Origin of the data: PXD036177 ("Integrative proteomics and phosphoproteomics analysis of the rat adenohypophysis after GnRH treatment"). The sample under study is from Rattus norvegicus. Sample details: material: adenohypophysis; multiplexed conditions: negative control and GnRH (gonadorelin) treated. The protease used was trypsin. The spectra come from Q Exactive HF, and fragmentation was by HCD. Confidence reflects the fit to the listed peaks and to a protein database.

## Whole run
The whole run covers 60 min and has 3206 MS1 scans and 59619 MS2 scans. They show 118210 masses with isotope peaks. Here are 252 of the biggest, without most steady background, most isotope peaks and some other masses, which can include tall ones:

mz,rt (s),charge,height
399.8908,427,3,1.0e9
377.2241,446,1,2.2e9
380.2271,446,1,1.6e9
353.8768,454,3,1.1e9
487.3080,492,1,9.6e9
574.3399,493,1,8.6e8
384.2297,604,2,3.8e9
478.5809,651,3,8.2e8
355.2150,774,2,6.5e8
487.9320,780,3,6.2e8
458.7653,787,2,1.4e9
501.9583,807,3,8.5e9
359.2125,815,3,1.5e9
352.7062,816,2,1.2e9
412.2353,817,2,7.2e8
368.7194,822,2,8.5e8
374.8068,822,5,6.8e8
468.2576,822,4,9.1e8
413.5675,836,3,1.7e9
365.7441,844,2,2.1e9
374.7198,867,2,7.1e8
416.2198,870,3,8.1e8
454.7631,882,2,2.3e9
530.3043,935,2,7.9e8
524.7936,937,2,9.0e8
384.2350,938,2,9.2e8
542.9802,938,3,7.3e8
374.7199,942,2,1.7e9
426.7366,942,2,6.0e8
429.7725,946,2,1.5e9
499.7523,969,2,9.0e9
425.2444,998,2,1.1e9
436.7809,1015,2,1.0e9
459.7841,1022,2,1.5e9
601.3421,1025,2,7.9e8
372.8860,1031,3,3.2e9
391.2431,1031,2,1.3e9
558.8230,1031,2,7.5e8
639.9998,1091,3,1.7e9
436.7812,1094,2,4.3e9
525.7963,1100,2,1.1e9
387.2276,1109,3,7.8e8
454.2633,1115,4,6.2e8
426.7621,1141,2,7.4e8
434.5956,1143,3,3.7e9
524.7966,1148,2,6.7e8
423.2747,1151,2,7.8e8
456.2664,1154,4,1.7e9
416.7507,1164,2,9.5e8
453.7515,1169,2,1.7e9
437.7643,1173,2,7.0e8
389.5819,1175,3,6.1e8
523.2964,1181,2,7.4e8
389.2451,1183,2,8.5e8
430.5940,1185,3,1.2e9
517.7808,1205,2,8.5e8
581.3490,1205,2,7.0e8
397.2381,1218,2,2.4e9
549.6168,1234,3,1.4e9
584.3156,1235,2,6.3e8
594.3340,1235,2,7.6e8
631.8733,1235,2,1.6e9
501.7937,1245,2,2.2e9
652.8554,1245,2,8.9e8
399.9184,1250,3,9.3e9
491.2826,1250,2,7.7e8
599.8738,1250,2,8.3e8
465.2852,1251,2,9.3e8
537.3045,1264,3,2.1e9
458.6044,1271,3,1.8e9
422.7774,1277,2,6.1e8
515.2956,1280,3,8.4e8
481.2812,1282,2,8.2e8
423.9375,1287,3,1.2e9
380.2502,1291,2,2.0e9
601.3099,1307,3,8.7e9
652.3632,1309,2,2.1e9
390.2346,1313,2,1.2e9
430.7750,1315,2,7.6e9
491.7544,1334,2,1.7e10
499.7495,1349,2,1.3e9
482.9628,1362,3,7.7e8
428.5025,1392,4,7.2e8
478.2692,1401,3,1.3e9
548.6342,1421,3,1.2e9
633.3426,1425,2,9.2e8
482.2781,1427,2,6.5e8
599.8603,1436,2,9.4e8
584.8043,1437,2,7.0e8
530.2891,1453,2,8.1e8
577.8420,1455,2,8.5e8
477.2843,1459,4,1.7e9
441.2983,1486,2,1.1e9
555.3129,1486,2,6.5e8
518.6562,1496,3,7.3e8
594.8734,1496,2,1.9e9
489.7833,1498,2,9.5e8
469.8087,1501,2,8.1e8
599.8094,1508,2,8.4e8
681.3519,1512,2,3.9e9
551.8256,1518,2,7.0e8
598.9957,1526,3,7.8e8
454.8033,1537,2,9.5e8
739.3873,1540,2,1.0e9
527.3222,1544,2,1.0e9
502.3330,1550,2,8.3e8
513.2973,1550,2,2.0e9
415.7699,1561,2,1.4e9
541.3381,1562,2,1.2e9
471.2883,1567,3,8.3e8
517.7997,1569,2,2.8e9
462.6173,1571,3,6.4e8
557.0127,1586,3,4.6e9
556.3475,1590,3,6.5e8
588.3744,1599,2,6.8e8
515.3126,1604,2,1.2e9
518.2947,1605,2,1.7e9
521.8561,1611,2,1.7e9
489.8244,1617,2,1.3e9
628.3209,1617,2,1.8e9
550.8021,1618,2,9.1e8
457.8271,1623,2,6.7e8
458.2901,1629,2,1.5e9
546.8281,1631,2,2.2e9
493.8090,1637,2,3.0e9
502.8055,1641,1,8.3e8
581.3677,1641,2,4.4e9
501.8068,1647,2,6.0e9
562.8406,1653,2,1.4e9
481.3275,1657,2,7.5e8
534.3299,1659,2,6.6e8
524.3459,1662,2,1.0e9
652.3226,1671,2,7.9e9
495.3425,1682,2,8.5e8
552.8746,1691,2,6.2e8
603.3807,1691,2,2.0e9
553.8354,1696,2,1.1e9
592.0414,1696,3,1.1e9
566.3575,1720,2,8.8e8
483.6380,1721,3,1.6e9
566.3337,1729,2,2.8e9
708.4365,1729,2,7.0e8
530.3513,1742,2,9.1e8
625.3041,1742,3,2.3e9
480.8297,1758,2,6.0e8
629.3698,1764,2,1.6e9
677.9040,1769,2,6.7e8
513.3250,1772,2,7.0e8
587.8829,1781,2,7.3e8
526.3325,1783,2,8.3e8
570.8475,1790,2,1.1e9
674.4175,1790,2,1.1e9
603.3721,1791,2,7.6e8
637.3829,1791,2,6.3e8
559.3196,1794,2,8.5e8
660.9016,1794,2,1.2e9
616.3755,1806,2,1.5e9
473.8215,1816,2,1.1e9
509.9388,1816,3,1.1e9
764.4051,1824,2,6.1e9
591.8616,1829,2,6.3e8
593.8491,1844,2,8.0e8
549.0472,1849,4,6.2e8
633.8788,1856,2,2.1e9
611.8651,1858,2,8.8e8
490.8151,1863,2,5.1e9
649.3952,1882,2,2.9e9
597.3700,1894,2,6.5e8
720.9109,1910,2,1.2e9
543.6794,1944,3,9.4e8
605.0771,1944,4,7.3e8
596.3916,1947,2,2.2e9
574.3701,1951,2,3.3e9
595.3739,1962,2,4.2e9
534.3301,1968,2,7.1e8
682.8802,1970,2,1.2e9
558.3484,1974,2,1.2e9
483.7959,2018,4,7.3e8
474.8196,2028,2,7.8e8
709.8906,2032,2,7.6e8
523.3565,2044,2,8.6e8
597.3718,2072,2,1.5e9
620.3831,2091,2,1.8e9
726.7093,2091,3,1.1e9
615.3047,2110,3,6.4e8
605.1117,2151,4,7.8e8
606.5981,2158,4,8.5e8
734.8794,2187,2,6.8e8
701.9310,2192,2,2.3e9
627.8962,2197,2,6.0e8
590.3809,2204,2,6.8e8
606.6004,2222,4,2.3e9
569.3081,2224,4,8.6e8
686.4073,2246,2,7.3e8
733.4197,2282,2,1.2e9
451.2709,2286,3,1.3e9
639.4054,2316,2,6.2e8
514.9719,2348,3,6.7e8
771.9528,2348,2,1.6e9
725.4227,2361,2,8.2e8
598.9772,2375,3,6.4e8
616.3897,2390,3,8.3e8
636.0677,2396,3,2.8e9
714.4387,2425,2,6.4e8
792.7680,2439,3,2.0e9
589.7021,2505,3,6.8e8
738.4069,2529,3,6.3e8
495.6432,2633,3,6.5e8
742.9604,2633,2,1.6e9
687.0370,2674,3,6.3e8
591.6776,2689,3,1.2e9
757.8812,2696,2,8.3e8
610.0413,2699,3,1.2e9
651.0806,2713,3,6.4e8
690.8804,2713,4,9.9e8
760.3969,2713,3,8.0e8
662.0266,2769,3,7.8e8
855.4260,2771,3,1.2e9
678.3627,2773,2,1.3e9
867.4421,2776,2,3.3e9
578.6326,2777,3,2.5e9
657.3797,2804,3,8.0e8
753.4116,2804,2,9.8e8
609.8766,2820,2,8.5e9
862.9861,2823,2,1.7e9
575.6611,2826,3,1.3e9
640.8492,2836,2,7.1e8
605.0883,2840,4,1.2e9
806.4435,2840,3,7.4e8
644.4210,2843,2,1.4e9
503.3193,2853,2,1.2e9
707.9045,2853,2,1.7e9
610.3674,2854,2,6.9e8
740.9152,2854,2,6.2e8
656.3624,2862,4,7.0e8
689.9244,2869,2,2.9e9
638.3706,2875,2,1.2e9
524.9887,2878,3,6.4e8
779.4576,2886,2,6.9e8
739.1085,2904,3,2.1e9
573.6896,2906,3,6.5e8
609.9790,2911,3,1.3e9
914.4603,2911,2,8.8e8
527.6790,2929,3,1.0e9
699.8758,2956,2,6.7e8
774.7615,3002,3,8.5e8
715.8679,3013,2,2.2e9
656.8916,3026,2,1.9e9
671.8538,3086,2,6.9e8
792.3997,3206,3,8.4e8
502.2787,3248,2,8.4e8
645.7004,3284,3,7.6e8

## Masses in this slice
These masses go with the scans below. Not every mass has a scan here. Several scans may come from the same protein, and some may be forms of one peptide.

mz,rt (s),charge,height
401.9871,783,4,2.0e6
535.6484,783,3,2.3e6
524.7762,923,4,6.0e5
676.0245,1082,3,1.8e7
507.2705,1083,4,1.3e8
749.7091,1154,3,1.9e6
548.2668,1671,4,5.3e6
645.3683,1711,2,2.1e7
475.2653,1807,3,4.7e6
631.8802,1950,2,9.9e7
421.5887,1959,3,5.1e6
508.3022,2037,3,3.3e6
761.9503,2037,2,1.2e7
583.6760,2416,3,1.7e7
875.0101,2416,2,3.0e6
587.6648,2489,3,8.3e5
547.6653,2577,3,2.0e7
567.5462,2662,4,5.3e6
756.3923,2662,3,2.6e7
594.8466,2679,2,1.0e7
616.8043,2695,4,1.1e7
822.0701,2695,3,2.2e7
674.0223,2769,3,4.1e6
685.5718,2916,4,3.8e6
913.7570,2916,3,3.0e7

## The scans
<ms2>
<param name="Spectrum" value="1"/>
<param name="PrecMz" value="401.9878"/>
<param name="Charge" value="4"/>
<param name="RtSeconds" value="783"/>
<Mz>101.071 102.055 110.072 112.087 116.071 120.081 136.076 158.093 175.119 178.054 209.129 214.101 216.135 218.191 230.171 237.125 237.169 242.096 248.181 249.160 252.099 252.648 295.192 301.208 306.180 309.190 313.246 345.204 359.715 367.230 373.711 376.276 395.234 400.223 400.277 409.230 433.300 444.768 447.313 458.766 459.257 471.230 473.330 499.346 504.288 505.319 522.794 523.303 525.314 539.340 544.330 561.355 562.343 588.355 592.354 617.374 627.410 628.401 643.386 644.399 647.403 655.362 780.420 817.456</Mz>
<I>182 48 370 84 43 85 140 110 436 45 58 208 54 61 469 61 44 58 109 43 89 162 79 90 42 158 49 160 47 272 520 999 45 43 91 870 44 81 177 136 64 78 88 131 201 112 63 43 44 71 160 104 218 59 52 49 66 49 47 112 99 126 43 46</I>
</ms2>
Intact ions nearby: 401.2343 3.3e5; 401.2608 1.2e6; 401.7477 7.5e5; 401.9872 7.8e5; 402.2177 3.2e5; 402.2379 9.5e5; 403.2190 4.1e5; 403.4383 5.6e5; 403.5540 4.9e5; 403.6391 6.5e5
Assigned peaks:
y1 +K[TMT6plex]: 376.276
y2 +A: 447.313
y3 +N: 561.355
b1 +[TMT6plex]-H: 367.230
b2 +H: 504.288
b2²⁺: 252.648
b3 +L: 617.374
b3²⁺: 309.190
b4²⁺ +E: 373.711
b5 +A: 817.456
b5²⁺: 409.230
b6²⁺ +V: 458.766
b6³⁺: 306.180
b7²⁺ +Q: 522.794
y3-NH3: 544.330
b5-H2O²⁺: 400.223
immonium Q: 101.071
immonium E: 102.055
immonium H: 110.072
cleaved tag: 230.171
First choice: [TMT6plex]-HHLEAVQNAK[TMT6plex]
Certainty: 99%

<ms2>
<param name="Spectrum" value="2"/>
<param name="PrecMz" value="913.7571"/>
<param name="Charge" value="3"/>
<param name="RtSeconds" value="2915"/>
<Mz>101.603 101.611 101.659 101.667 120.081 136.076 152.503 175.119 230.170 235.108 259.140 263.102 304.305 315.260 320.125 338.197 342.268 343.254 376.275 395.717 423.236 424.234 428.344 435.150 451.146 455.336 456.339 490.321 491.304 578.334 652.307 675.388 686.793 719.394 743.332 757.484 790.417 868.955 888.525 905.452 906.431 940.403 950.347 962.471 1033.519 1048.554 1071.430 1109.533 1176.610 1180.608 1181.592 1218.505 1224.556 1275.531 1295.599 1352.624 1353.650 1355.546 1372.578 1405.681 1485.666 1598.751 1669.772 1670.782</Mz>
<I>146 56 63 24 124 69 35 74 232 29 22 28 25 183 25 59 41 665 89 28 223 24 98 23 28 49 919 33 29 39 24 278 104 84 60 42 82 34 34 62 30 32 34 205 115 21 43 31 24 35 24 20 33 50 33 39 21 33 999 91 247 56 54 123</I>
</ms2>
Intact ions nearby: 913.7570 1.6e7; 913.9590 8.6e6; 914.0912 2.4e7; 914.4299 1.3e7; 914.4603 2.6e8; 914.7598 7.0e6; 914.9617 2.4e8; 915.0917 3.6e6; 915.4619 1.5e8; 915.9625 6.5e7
Assigned peaks:
y1 +K[TMT6plex]: 376.275
y2 +D: 491.304
y3 +S: 578.334
y4 +P: 675.388
y4²⁺: 338.197
y5²⁺ +D: 395.717
y6 +D: 905.452
y8 +FG: 1109.533
y9 +D: 1224.556
b2 +[TMT6plex]-FI: 490.321
b5 +GGD: 719.394
b6 +A: 790.417
b8 +GD: 962.471
b9 +A: 1033.519
b11 +FD: 1295.599
b12 +G: 1352.624
internal-FDG: 320.125
internal-DFGD: 435.150
internal-DGYD: 451.146
immonium F: 120.081
immonium Y: 136.076
cleaved tag: 230.170
First choice: [TMT6plex]-FIGGDAGDAFDGYDFGDDPSDK[TMT6plex]
Certainty: 98%

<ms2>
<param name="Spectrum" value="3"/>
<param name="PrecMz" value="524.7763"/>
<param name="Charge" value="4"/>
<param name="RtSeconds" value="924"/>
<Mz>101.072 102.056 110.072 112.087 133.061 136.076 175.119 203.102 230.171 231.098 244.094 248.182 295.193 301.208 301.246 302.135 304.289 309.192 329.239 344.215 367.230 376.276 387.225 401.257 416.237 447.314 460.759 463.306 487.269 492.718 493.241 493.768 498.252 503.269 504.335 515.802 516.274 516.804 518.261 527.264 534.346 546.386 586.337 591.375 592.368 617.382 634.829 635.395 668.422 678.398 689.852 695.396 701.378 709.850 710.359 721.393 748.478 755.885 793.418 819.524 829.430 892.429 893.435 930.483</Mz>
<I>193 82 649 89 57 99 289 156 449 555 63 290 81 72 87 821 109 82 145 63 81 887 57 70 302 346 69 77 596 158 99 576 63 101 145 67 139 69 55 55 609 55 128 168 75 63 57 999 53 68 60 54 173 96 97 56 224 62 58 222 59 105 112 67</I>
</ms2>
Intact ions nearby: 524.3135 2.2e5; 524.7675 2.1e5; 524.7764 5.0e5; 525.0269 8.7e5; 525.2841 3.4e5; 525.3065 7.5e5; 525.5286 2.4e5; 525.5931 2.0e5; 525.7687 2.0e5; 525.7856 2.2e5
Assigned peaks:
y1 +K[TMT6plex]: 376.276
y2 +Q: 504.335
y3 +S: 591.375
y4 +S: 678.398
y5 +D: 793.418
y6 +H: 930.483
y11²⁺: 755.885
b1 +[TMT6plex]-A: 301.208
b2 +N[Deamidated]: 416.237
b3 +A: 487.269
b4 +V: 586.337
b5 +D: 701.378
b6 +Q: 829.430
b8²⁺ +SH: 527.264
b11²⁺ +LHD: 709.850
y10-NH3²⁺: 689.852
b8-H2O²⁺: 518.261
immonium Q: 101.072
immonium H: 110.072
cleaved tag: 230.171
First choice: [TMT6plex]-AN[Deamidated]AVDQSHLHDSSQK[TMT6plex]
Certainty: 99%

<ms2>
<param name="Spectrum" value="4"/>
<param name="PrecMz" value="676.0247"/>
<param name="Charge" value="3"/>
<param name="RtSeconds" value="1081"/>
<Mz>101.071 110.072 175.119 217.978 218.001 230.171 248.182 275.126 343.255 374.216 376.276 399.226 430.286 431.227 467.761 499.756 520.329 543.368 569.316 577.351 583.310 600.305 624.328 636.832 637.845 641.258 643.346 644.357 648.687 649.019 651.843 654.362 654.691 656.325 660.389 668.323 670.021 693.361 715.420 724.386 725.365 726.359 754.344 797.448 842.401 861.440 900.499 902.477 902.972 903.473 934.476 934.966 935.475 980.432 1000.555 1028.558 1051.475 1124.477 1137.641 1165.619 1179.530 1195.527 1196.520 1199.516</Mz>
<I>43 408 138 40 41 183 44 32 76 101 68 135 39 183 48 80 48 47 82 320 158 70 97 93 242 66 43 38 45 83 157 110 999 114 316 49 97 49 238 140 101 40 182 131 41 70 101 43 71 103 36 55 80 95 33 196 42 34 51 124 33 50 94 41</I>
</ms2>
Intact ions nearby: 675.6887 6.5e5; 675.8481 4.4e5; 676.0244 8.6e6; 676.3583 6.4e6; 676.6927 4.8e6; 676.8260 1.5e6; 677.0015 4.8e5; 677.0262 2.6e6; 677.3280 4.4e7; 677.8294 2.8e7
Assigned peaks:
y1 +K[TMT6plex]: 376.276
y3 +GS: 520.329
y4 +G: 577.351
y5 +M[Oxidation]: 724.386
y6 +H: 861.440
y6²⁺: 431.227
y7²⁺ +H: 499.756
y10²⁺ +GQQ: 656.325
y14²⁺: 842.401
b1 +[TMT6plex]-L: 343.255
b2 +S: 430.286
b3 +I: 543.368
b5 +GD: 715.420
b7 +GQ: 900.499
b8 +Q: 1028.558
b9 +H: 1165.619
b9²⁺: 583.310
b10²⁺ +H: 651.843
b11²⁺ +M[Oxidation]: 725.365
y5-CH4SO: 660.389
y6-CH4SO: 797.448
y6-CH4SO²⁺: 399.226
y10-CH4SO²⁺: 624.328
precursor-CH4SO³⁺: 654.691
precursor-H2O³⁺: 670.021
immonium Q: 101.071
immonium H: 110.072
cleaved tag: 230.171
First choice: [TMT6plex]-LSIGDGQQHHM[Oxidation]GGSK[TMT6plex]
Certainty: 99%

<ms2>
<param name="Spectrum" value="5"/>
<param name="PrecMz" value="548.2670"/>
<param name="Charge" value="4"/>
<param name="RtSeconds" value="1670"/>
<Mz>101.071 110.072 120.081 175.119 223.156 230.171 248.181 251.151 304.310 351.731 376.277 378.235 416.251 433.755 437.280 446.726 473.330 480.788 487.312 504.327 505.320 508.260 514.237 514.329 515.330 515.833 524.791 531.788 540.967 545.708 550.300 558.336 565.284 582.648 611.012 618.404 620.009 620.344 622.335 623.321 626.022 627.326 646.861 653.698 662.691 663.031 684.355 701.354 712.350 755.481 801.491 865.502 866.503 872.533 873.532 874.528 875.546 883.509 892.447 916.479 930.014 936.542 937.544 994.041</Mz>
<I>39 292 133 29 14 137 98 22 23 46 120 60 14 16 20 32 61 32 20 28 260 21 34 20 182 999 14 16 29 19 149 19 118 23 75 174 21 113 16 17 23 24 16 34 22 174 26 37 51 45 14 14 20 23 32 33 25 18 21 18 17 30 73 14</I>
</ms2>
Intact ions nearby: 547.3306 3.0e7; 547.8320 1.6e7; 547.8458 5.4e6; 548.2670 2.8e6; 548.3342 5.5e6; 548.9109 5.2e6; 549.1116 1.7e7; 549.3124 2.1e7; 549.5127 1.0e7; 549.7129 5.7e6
Assigned peaks:
y1 +R: 175.119
y4 +HSD: 514.237
y5 +L: 627.326
y7 +HQ: 892.447
y7²⁺: 446.726
b2 +[TMT6plex]-DY: 508.260
b3 +G: 565.284
b4 +F: 712.350
a4: 684.355
immonium Q: 101.071
immonium H: 110.072
immonium F: 120.081
cleaved tag: 230.171
First choice: [TMT6plex]-DYGFSQEEIHQLHSDR
Certainty: 90%

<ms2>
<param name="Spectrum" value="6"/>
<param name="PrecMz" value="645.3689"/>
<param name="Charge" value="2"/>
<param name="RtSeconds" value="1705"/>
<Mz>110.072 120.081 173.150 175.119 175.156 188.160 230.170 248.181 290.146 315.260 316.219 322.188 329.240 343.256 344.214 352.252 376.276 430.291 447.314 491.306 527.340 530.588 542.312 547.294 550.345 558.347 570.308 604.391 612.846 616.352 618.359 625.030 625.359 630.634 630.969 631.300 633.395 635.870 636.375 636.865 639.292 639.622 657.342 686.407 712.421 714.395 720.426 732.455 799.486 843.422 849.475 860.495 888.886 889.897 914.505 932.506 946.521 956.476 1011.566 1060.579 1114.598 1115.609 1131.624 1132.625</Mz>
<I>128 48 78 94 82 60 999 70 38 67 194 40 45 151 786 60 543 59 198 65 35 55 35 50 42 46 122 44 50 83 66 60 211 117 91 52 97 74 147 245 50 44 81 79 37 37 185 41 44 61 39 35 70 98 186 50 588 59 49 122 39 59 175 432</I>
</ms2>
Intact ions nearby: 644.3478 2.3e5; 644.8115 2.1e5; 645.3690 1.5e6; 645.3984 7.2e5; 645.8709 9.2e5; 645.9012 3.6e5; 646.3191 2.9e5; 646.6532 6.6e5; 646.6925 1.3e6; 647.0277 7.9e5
Assigned peaks:
y1 +K[TMT6plex]: 376.276
y2 +A: 447.314
y3 +W: 633.395
y4 +S: 720.426
y5 +E: 849.475
y6 +P: 946.521
b1 +[TMT6plex]-N: 344.214
b3 +PE: 570.308
b4 +S: 657.342
b5 +W: 843.422
y2-NH3: 430.291
a1: 316.219
a3: 542.312
cleaved tag: 230.170
First choice: [TMT6plex]-NPESWAK[TMT6plex]
Certainty: 99%

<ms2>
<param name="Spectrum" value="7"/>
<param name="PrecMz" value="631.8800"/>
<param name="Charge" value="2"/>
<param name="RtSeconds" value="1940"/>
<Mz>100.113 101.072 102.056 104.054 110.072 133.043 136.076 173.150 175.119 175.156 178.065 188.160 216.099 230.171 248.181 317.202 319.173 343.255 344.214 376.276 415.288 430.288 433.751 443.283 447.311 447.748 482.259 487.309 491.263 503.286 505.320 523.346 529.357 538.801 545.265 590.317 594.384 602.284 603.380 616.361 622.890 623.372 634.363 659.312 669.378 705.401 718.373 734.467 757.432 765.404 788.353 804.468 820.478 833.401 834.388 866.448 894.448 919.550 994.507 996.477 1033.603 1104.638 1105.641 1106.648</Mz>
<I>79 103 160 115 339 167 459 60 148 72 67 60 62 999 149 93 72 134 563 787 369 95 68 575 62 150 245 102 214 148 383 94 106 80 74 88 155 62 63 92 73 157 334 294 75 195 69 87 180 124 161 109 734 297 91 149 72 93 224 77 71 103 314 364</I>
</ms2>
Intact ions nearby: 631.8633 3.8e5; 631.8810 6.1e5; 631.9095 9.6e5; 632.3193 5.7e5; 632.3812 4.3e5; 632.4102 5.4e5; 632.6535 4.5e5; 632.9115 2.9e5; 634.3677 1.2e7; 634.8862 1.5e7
Assigned peaks:
y1 +K[TMT6plex]: 376.276
y2 +F: 523.346
y3 +A: 594.384
y5 +PE: 820.478
y6 +V: 919.550
b1 +[TMT6plex]-N: 344.214
b2 +V: 443.283
b4 +PE: 669.378
a2: 415.288
precursor-NH3²⁺: 623.372
immonium E: 102.056
cleaved tag: 230.171
First choice: [TMT6plex]-NVPEAFK[TMT6plex]
Certainty: 95%
Probable co-eluting peptide: [TMT6plex]-YLSGTDAGLEGGPESGR/3 at m/z 632.32, with y1 175.119, y3 319.173, y5 545.265, y7 659.312, y8 788.353, b6 866.448, b8 994.507

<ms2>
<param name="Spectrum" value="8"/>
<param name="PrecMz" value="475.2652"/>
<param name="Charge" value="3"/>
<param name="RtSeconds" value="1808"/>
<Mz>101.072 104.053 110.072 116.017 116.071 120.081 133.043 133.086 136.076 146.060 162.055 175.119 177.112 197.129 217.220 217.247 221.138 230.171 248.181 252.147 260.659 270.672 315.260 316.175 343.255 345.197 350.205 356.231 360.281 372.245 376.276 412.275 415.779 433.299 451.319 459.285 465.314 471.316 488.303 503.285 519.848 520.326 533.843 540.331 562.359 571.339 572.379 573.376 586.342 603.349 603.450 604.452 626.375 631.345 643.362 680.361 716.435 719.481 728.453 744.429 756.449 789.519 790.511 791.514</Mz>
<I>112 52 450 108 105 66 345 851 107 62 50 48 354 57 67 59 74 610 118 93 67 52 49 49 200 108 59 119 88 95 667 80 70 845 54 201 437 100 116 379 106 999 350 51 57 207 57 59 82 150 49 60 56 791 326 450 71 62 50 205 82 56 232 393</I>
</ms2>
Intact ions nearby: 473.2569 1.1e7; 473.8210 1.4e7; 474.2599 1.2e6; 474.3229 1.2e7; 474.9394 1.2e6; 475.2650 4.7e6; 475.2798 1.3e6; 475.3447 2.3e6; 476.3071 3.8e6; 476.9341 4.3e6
Assigned peaks:
y1 +K[TMT6plex]: 376.276
y2 +G: 433.299
y3 +S: 520.326
y4 +C[Carbamidomethyl]: 680.361
b1 +[TMT6plex]-L: 343.255
b2 +C[Carbamidomethyl]: 503.285
b3 +Q: 631.345
b4 +L: 744.429
a1: 315.260
a3: 603.349
a4: 716.435
immonium Q: 101.072
immonium C(cam): 133.043
cleaved tag: 230.171
First choice: [TMT6plex]-LC[Carbamidomethyl]QLC[Carbamidomethyl]SGK[TMT6plex]
Certainty: 99%

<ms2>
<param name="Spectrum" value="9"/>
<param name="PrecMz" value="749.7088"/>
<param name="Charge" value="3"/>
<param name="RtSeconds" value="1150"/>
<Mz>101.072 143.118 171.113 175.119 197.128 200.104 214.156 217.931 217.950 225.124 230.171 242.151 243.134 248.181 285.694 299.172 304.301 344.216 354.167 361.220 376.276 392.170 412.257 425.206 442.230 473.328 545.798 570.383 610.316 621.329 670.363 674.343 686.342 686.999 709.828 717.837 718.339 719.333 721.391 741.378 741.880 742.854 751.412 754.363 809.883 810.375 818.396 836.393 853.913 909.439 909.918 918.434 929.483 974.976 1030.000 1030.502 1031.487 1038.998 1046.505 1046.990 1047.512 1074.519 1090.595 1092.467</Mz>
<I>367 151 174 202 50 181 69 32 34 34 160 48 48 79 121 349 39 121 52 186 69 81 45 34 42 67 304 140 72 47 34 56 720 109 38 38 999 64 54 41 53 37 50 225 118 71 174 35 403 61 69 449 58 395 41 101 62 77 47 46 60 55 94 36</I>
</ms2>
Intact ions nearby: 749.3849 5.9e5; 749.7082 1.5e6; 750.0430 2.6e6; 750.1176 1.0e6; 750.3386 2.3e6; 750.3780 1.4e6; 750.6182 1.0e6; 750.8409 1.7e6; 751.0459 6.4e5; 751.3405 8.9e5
Assigned peaks:
y1 +R: 175.119
y3 +SV: 361.220
y7: 1090.595
y7²⁺: 545.798
y8²⁺ +E: 610.316
y9²⁺ +Q: 674.343
y10²⁺ +C[Carbamidomethyl]: 754.363
y11²⁺ +Q: 818.396
y12²⁺ +A: 853.913
y13²⁺ +E: 918.434
y14²⁺ +L: 974.976
y15²⁺ +Q: 1038.998
y16²⁺ +A: 1074.519
b2 +VA: 171.113
b3 +Q: 299.172
b4 +L: 412.257
y11-NH3²⁺: 809.883
y13-NH3²⁺: 909.918
y15-H2O²⁺: 1030.000
y15-NH3²⁺: 1030.502
a2: 143.118
internal-AQ: 200.104
internal-QL-CO: 214.156
internal-LE-H2O: 225.124
internal-QL: 242.151
internal-LE: 243.134
internal-AQLE: 442.230
immonium Q: 101.072
cleaved tag: 230.171
First choice: VAQLEAQC[Carbamidomethyl]QEPC[Carbamidomethyl]K[TMT6plex]DSVR
Certainty: 99%

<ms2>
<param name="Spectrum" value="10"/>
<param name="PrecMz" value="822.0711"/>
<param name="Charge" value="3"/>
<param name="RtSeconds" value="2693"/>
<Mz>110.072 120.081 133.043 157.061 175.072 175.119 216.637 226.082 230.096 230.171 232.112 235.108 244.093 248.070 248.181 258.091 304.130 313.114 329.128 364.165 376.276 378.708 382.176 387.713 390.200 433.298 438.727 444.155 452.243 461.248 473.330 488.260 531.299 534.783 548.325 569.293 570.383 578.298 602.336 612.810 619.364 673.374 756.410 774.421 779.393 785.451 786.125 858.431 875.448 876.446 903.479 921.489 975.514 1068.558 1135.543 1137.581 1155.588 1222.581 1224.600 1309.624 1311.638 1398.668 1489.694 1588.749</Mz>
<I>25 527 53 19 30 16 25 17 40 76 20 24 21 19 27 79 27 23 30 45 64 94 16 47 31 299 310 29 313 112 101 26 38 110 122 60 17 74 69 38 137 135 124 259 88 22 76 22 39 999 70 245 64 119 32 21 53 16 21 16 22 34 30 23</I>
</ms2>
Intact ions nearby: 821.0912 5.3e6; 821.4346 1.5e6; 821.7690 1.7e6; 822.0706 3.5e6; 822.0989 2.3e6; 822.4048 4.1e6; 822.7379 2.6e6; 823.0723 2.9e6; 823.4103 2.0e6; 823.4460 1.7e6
Assigned peaks:
y1 +K[TMT6plex]: 376.276
y2 +G: 433.298
y3 +D: 548.325
y4 +A: 619.364
y5 +C[Carbamidomethyl]: 779.393
y5²⁺: 390.200
y6 +P: 876.446
y6²⁺: 438.727
y7 +V: 975.514
y7²⁺: 488.260
y8 +C[Carbamidomethyl]: 1135.543
y9 +S: 1222.581
b3 +[TMT6plex]-ETA: 531.299
b4 +A: 602.336
b5 +A: 673.374
b6 +T: 774.421
b7 +F: 921.489
b8 +F: 1068.558
b9 +S: 1155.588
b12 +SSC[Carbamidomethyl]: 1489.694
b13 +V: 1588.749
y6-H2O: 858.431
b6-H2O: 756.410
b7-H2O: 903.479
b9-H2O: 1137.581
b11-H2O: 1311.638
internal-SS-H2O: 157.061
internal-SS: 175.072
internal-PC[Carbamidomethyl]-CO: 230.096
internal-FS: 235.108
internal-ADG: 244.093
internal-SC[Carbamidomethyl]: 248.070
internal-PC[Carbamidomethyl]: 258.091
internal-PC[Carbamidomethyl]A: 329.128
internal-FFS-H2O: 364.165
internal-FFS: 382.176
internal-PC[Carbamidomethyl]AD: 444.155
immonium F: 120.081
immonium C(cam): 133.043
cleaved tag: 230.171
First choice: [TMT6plex]-ETAAATFFSSSC[Carbamidomethyl]VPC[Carbamidomethyl]ADGK[TMT6plex]
Certainty: 99%

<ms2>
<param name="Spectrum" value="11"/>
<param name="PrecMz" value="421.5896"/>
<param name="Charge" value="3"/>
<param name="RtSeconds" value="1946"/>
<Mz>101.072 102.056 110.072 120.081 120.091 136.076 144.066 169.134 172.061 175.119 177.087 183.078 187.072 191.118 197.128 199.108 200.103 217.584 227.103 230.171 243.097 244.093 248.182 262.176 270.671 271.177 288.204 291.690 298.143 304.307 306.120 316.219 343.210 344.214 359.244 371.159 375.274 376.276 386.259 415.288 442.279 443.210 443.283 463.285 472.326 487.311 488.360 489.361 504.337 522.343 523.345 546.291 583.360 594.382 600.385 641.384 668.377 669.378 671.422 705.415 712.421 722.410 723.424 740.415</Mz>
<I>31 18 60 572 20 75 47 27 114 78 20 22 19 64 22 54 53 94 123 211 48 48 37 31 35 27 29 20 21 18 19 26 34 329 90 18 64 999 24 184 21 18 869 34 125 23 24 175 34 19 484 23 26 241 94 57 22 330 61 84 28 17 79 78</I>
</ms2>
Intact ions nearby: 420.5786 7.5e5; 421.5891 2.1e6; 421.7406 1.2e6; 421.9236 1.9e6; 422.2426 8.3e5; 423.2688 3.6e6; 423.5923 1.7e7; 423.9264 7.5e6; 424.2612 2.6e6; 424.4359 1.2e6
Same neutral mass as scan 7, at another charge and at about the same time. The peaks in common include scan 7's b1, b2, b4, y1, y2 and y3.
Assigned peaks:
y1 +K[TMT6plex]: 376.276
y2 +F: 523.345
y2²⁺: 262.176
y3 +A: 594.382
y4 +E: 723.424
b1 +[TMT6plex]-N: 344.214
b2 +V: 443.283
b4 +PE: 669.378
b5 +A: 740.415
y4-H2O: 705.415
b5-H2O: 722.410
a1: 316.219
a2: 415.288
a4: 641.384
a5: 712.421
internal-VP-CO: 169.134
internal-VP: 197.128
internal-PE-CO: 199.108
internal-PE: 227.103
internal-PEA: 298.143
immonium E: 102.056
immonium F: 120.081
cleaved tag: 230.171
First choice: [TMT6plex]-NVPEAFK[TMT6plex]
Certainty: 99%

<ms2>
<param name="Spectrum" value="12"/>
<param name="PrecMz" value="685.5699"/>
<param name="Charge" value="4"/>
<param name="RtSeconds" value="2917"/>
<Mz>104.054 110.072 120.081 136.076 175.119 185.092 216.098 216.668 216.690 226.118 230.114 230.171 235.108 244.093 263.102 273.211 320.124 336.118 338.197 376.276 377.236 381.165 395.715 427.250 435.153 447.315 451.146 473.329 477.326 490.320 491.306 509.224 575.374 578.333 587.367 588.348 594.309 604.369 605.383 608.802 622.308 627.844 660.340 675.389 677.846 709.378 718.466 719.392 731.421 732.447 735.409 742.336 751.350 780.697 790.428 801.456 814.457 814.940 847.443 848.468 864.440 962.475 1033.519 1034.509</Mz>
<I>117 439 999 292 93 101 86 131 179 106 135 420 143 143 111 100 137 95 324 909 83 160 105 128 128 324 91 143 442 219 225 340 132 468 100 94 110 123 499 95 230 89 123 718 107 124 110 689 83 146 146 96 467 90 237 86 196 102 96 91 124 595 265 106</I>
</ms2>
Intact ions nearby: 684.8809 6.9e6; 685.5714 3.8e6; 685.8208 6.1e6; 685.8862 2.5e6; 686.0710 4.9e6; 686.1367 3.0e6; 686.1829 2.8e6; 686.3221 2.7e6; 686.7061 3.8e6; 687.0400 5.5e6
Same neutral mass as scan 2, at another charge and at about the same time. The peaks in common include that scan's b8, b9, y1, y2, y3, y4, y4²⁺ and y5²⁺.
Assigned peaks:
y1 +K[TMT6plex]: 376.276
y2 +D: 491.306
y3 +S: 578.333
y4 +P: 675.389
y4²⁺: 338.197
y5²⁺ +D: 395.715
b1 +[TMT6plex]-F: 377.236
b2 +I: 490.320
b4 +GG: 604.369
b5 +D: 719.392
b6 +A: 790.428
b7 +G: 847.443
b8 +D: 962.475
b9 +A: 1033.519
internal-PS: 185.092
internal-FD-CO: 235.108
internal-GDA: 244.093
internal-FD: 263.102
internal-FDG: 320.124
internal-DGY: 336.118
internal-DFGD: 435.153
internal-DGYD: 451.146
immonium F: 120.081
immonium Y: 136.076
cleaved tag: 230.171
First choice: [TMT6plex]-FIGGDAGDAFDGYDFGDDPSDK[TMT6plex]
Certainty: 99%

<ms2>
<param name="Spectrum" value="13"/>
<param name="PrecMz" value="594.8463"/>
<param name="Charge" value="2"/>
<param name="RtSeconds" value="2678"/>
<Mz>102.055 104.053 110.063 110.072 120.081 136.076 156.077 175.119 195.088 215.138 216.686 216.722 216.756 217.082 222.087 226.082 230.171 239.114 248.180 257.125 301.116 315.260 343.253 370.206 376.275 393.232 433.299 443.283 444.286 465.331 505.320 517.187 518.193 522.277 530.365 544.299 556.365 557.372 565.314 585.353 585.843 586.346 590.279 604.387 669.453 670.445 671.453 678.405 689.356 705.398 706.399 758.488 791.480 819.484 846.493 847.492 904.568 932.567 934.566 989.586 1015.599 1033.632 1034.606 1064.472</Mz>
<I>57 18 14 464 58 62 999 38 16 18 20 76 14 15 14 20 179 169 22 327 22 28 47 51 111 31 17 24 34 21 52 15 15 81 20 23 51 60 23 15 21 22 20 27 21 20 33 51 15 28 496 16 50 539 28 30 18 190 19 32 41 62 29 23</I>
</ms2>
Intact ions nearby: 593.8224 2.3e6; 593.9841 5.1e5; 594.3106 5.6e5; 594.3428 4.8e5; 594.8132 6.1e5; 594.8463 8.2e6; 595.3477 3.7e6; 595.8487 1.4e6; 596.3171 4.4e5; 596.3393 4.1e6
Assigned peaks:
y1 +H: 156.077
y2 +T: 257.125
y3 +L: 370.206
b1 +[TMT6plex]-Y: 393.232
b2 +E: 522.277
b4 +AL: 706.399
b5 +L: 819.484
b6 +L: 932.567
y2-H2O: 239.114
b7-H2O: 1015.599
a3: 565.314
a4: 678.405
a6: 904.568
precursor-H2O²⁺: 585.843
internal-LT: 215.138
immonium E: 102.055
immonium H: 110.072
immonium Y: 136.076
cleaved tag: 230.171
precursor-H2O²⁺ iso1: 586.346
First choice: [TMT6plex]-YEALLLTH
Certainty: 98%

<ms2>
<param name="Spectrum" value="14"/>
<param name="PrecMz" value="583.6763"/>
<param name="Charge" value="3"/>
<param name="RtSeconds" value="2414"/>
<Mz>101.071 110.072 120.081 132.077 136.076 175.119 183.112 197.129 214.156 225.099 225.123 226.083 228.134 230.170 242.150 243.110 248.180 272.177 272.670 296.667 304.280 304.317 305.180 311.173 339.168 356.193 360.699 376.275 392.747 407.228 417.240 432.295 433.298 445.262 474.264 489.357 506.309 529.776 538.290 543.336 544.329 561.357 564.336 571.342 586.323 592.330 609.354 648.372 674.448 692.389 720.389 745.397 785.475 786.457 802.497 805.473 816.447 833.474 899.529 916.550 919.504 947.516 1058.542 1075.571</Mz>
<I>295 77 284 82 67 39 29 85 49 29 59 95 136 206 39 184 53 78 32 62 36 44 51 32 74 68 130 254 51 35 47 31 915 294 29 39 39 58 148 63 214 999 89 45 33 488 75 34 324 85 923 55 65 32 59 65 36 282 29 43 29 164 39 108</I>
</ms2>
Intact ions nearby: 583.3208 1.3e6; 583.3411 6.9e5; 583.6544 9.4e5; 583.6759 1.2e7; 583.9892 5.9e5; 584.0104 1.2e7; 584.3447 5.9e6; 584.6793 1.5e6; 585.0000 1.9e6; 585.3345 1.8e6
Assigned peaks:
y1 +K[TMT6plex]: 376.275
y2 +G: 433.298
y3 +Q: 561.357
y5 +QL: 802.497
y6 +N: 916.550
b3 +[TMT6plex]-GTG: 445.262
b4 +F: 592.330
b5 +Q: 720.389
b6 +L: 833.474
b7 +N: 947.516
b8 +Q: 1075.571
y3-NH3: 544.329
y3-NH3²⁺: 272.670
y5-NH3: 785.475
b6-NH3: 816.447
b8-NH3: 1058.542
a4: 564.336
a6: 805.473
internal-QL-CO: 214.156
internal-LN: 228.134
internal-QL: 242.150
internal-NQ: 243.110
internal-QLN: 356.193
immonium Q: 101.071
immonium F: 120.081
cleaved tag: 230.170
First choice: [TMT6plex]-GTGFQLNQLQGK[TMT6plex]
Certainty: 99%

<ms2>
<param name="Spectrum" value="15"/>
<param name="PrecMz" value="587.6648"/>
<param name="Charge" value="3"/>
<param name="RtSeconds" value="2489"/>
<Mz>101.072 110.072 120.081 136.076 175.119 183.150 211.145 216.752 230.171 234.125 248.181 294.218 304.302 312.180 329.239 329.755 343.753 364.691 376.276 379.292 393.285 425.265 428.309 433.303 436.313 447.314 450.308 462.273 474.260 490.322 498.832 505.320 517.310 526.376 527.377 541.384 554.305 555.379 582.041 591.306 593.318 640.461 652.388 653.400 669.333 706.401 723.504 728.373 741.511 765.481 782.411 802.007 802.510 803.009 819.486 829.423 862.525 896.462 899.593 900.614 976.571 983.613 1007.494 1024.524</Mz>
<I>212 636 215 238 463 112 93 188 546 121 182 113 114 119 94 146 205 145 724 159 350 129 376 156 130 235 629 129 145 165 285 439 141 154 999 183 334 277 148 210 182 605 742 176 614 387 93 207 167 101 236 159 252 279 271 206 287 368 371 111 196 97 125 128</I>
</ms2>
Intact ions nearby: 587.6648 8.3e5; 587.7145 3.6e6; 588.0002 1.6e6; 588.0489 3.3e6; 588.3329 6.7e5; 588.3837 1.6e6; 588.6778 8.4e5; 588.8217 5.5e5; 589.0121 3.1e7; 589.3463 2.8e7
Relative to scan 13, the neutral mass is about 572.29 Da heavier. The peaks in common include that scan's b4 and b5. Shifted by that mass: scan 13's y1 to 728.373 (y6 here), y2 to 829.423 (y7 here).
Assigned peaks:
y1 +R: 175.119
y4 +SSI: 462.273
y5 +E: 591.306
y6 +H: 728.373
y6²⁺: 364.691
y7 +T: 829.423
b3 +[TMT6plex]-YEA: 593.318
b4 +L: 706.401
b5 +L: 819.486
immonium H: 110.072
immonium Y: 136.076
cleaved tag: 230.171
First choice: [TMT6plex]-YEALLLTHESSIR
Certainty: 99%

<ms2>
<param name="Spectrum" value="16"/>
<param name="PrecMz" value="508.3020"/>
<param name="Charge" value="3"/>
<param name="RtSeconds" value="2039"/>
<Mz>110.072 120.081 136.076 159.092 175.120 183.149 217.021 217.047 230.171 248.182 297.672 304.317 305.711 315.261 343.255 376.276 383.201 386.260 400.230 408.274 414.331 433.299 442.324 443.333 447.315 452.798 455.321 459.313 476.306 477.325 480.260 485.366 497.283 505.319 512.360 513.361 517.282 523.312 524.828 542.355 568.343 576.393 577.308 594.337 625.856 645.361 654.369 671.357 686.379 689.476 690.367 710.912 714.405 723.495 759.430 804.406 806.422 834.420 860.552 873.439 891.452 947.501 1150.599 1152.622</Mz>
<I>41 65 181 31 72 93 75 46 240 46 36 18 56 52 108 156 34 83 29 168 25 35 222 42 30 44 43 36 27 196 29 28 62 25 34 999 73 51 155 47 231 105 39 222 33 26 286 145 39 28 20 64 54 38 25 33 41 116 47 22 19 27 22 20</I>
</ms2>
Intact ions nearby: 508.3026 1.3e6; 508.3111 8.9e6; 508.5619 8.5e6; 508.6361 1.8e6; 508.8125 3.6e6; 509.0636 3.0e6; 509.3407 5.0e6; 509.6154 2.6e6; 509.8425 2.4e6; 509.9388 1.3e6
Assigned peaks:
y1 +K[TMT6plex]: 376.276
y2 +T: 477.325
y3 +V: 576.393
y4 +L: 689.476
b3 +[TMT6plex]-SAE: 517.282
b5 +PG: 671.357
b6 +Y: 834.420
b7 +L: 947.501
y2-H2O: 459.313
a6: 806.422
immonium Y: 136.076
cleaved tag: 230.171
First choice: [TMT6plex]-SAEPGYLVTK[TMT6plex]
Certainty: 99%

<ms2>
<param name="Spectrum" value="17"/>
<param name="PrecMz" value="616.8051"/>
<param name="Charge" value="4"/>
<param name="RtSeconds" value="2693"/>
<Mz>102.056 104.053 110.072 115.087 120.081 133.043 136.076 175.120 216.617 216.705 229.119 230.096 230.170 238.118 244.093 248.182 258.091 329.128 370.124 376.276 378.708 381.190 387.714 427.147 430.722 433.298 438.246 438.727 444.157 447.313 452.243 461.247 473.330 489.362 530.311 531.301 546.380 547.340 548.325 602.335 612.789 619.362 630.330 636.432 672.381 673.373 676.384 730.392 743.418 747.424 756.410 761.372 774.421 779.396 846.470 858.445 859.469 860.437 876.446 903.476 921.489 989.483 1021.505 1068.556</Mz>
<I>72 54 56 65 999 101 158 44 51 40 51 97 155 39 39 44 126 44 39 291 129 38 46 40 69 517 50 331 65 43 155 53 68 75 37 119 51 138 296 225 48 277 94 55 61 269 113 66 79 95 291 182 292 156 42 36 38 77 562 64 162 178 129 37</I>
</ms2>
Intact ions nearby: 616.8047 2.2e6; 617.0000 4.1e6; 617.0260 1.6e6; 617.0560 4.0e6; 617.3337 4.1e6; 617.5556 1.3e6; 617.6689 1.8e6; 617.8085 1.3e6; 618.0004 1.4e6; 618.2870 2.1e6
The same neutral mass as scan 10, in a different charge state and at about the same time. Shared peaks include that scan's b8, y1, y2, y3, y4, y5, y6 and y6²⁺.
Assigned peaks:
y1 +K[TMT6plex]: 376.276
y2 +G: 433.298
y3 +D: 548.325
y4 +A: 619.362
y5 +C[Carbamidomethyl]: 779.396
y6 +P: 876.446
y6²⁺: 438.727
b3 +[TMT6plex]-ETA: 531.301
b4 +A: 602.335
b5 +A: 673.373
b6 +T: 774.421
b7 +F: 921.489
b8 +F: 1068.556
y3-H2O: 530.311
b6-H2O: 756.410
b7-H2O: 903.476
internal-PC[Carbamidomethyl]-CO: 230.096
internal-ADG: 244.093
internal-PC[Carbamidomethyl]: 258.091
internal-PC[Carbamidomethyl]A: 329.128
internal-PC[Carbamidomethyl]AD: 444.157
immonium E: 102.056
immonium F: 120.081
immonium C(cam): 133.043
cleaved tag: 230.170
First choice: [TMT6plex]-ETAAATFFSSSC[Carbamidomethyl]VPC[Carbamidomethyl]ADGK[TMT6plex]
Certainty: 99%

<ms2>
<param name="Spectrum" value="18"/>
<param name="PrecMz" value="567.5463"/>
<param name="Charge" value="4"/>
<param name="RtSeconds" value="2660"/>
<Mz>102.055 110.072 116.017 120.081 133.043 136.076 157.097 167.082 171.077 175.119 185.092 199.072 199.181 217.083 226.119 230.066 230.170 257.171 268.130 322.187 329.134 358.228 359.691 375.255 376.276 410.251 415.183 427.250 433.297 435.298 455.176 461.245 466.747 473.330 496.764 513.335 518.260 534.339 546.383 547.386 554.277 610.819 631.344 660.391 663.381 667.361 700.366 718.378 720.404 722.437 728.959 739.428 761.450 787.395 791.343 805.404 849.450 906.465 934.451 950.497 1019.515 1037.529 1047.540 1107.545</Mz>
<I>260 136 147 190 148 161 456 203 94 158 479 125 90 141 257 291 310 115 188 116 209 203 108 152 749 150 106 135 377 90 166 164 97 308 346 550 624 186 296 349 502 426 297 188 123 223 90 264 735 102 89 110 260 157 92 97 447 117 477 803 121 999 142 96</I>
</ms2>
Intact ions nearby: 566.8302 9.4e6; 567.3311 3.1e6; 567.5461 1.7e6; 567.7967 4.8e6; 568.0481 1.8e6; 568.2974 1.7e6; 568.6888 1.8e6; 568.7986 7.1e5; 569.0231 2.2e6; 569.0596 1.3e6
Assigned peaks:
y1 +K[TMT6plex]: 376.276
y2 +H: 513.335
y2²⁺: 257.171
y4 +TF: 761.450
y5²⁺ +C[Carbamidomethyl]: 461.245
y6²⁺ +A: 496.764
y7 +D: 1107.545
y7²⁺: 554.277
y8²⁺ +L: 610.819
y9²⁺ +L: 667.361
b1 +[TMT6plex]-Q: 358.228
b2 +C[Carbamidomethyl]: 518.260
b3 +L: 631.344
b4 +S: 718.378
b5 +S: 805.404
b6 +E: 934.451
b7 +L: 1047.540
b4-H2O: 700.366
b5-H2O: 787.395
immonium E: 102.055
immonium H: 110.072
immonium F: 120.081
immonium C(cam): 133.043
cleaved tag: 230.170
First choice: [TMT6plex]-QC[Carbamidomethyl]LSSELLDAC[Carbamidomethyl]TFHK[TMT6plex]
Certainty: 99%

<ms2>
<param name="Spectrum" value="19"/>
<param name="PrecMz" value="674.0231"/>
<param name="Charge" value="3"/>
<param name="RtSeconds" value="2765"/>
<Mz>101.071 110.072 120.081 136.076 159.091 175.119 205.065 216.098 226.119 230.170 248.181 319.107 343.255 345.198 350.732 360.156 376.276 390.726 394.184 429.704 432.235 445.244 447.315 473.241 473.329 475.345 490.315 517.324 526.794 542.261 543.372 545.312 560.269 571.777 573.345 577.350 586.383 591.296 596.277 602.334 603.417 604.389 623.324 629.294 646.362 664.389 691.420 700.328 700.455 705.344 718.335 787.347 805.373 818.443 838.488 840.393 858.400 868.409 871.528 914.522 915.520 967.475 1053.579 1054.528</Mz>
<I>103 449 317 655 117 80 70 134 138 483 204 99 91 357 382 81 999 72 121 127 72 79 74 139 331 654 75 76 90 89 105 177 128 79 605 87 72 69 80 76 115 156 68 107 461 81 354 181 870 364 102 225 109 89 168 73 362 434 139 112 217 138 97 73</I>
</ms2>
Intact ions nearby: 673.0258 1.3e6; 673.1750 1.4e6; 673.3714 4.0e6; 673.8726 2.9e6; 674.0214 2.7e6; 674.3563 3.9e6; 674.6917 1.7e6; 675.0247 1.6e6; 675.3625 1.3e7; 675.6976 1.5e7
Assigned peaks:
y1 +K[TMT6plex]: 376.276
y2 +V: 475.345
y3 +E: 604.389
y4 +S: 691.420
y5 +F: 838.488
y7 +SQ: 1053.579
b3 +[TMT6plex]-TME: 591.296
b4 +N: 705.344
b5 +Y: 868.409
b6 +V: 967.475
y3-H2O: 586.383
immonium Q: 101.071
immonium F: 120.081
immonium Y: 136.076
cleaved tag: 230.170
First choice: [TMT6plex]-TMENYVSQFSEVK[TMT6plex]
Certainty: 99%

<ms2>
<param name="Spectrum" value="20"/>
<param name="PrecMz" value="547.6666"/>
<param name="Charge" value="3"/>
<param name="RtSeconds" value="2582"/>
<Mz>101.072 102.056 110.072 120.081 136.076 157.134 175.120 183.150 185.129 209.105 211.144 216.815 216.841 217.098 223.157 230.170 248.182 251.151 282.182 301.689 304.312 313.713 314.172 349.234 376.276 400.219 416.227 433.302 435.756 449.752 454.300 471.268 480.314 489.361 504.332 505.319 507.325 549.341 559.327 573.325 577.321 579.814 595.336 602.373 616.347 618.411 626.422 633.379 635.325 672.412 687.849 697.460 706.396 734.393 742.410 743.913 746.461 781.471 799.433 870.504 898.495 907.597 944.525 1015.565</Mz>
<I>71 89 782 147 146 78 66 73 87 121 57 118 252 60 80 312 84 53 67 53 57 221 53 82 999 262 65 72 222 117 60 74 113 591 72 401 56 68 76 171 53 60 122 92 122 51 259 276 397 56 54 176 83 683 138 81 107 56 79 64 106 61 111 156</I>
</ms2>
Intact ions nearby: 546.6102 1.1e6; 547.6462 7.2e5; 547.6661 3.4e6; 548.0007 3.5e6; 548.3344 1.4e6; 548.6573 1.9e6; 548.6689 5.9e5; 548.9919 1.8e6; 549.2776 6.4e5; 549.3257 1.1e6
Assigned peaks:
y1 +K[TMT6plex]: 376.276
y2 +I: 489.361
y3 +H: 626.422
y3²⁺: 313.713
y4 +A: 697.460
y4²⁺: 349.234
y6 +PI: 907.597
y6²⁺: 454.300
b3 +[TMT6plex]-FEE: 635.325
b4 +V: 734.393
b6 +PI: 944.525
b7 +A: 1015.565
a4: 706.396
internal-IA-CO: 157.134
internal-PI-CO: 183.150
internal-IA: 185.129
internal-AH: 209.105
internal-PI: 211.144
internal-HI-CO: 223.157
internal-HI: 251.151
internal-PIA: 282.182
immonium E: 102.056
immonium H: 110.072
immonium F: 120.081
cleaved tag: 230.170
First choice: [TMT6plex]-FEEVPIAHIK[TMT6plex]
Certainty: 99%

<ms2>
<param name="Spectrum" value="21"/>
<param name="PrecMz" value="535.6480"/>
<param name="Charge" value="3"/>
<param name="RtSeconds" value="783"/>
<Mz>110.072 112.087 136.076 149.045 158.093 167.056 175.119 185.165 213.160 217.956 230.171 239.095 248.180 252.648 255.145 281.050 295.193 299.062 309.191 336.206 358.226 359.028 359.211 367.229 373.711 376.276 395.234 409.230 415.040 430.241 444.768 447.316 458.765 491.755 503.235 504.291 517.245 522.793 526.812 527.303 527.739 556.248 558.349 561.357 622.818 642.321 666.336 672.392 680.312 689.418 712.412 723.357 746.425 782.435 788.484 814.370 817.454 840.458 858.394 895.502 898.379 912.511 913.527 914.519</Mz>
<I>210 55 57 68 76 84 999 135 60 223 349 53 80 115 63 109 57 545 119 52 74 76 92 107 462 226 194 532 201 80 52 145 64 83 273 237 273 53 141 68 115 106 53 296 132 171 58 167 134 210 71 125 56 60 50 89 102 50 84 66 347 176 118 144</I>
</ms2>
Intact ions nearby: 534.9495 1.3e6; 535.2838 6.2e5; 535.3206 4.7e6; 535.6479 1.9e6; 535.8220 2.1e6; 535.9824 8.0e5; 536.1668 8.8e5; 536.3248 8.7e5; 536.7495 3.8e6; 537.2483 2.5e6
Same neutral mass as scan 1, at another charge and at about the same time. The peaks in common include that scan's b4²⁺, b5, b5²⁺, b6²⁺, b7²⁺, y1, y2 and y3.
Assigned peaks:
y1 +K[TMT6plex]: 376.276
y2 +A: 447.316
y3 +N: 561.357
y4 +Q: 689.418
y5 +V: 788.484
b1 +[TMT6plex]-H: 367.229
b2 +H: 504.291
b2²⁺: 252.648
b3²⁺ +L: 309.191
b4²⁺ +E: 373.711
b5 +A: 817.454
b5²⁺: 409.230
b6²⁺ +V: 458.765
b7²⁺ +Q: 522.793
y4-NH3: 672.392
immonium H: 110.072
cleaved tag: 230.171
First choice: [TMT6plex]-HHLEAVQNAK[TMT6plex]
Certainty: 99%

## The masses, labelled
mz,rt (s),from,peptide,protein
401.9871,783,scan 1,[TMT6plex]-HHLEAVQNAK[TMT6plex],Bin2
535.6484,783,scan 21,[TMT6plex]-HHLEAVQNAK[TMT6plex],Bin2
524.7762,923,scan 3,[TMT6plex]-AN[Deamidated]AVDQSHLHDSSQK[TMT6plex],Pik3r4
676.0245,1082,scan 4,[TMT6plex]-LSIGDGQQHHM[Oxidation]GGSK[TMT6plex],Fgg
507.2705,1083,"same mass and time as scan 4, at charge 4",[TMT6plex]-LSIGDGQQHHM[Oxidation]GGSK[TMT6plex],Fgg
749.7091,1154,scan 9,VAQLEAQC[Carbamidomethyl]QEPC[Carbamidomethyl]K[TMT6plex]DSVR,Fgg
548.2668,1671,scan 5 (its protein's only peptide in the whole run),[TMT6plex]-DYGFSQEEIHQLHSDR,Amacr (rests on one peptide)
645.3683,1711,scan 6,[TMT6plex]-NPESWAK[TMT6plex],Inhca
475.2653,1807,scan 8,[TMT6plex]-LC[Carbamidomethyl]QLC[Carbamidomethyl]SGK[TMT6plex],Inhca
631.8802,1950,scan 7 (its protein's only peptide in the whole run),[TMT6plex]-NVPEAFK[TMT6plex],Wbp2 (rests on one peptide)
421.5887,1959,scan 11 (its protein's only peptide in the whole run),[TMT6plex]-NVPEAFK[TMT6plex],Wbp2 (rests on one peptide)
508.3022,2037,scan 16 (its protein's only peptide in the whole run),[TMT6plex]-SAEPGYLVTK[TMT6plex],Pcdhga7 (rests on one peptide)
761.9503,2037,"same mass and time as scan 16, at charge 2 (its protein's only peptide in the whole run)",[TMT6plex]-SAEPGYLVTK[TMT6plex],Pcdhga7 (rests on one peptide)
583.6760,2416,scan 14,[TMT6plex]-GTGFQLNQLQGK[TMT6plex],Inhca
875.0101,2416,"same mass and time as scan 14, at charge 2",[TMT6plex]-GTGFQLNQLQGK[TMT6plex],Inhca
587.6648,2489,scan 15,[TMT6plex]-YEALLLTHESSIR,Fgg
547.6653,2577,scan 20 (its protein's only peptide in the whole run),[TMT6plex]-FEEVPIAHIK[TMT6plex],Mrps11 (rests on one peptide)
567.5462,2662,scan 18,[TMT6plex]-QC[Carbamidomethyl]LSSELLDAC[Carbamidomethyl]TFHK[TMT6plex],Inhca
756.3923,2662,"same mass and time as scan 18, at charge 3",[TMT6plex]-QC[Carbamidomethyl]LSSELLDAC[Carbamidomethyl]TFHK[TMT6plex],Inhca
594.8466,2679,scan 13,[TMT6plex]-YEALLLTH,Fgg
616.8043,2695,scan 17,[TMT6plex]-ETAAATFFSSSC[Carbamidomethyl]VPC[Carbamidomethyl]ADGK[TMT6plex],Inhca
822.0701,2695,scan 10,[TMT6plex]-ETAAATFFSSSC[Carbamidomethyl]VPC[Carbamidomethyl]ADGK[TMT6plex],Inhca
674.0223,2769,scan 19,[TMT6plex]-TMENYVSQFSEVK[TMT6plex],Bin2
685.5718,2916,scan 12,[TMT6plex]-FIGGDAGDAFDGYDFGDDPSDK[TMT6plex],Fgg
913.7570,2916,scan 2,[TMT6plex]-FIGGDAGDAFDGYDFGDDPSDK[TMT6plex],Fgg

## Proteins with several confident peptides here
- Scans 1, 19 and 21: 2 peptides of Bridging integrator 2 (Bin2, Q68FR2). These scans cover residues 124-136 and 154-163 of its 507 residues.
- Scans 2, 4, 9, 12, 13 and 15: 5 peptides of Fibrinogen gamma chain (Fgg, P02680). These scans cover residues 122-134, 154-170, 307-328 and 418-432 of its 445 residues.
- Scans 6, 8, 10, 14, 17 and 18: 5 peptides of Inhibitor of carbonic anhydrase (Inhca, A0ABK0LXQ3). These scans cover residues 231-242, 269-287, 292-299, 676-682 and 793-807 of its 808 residues.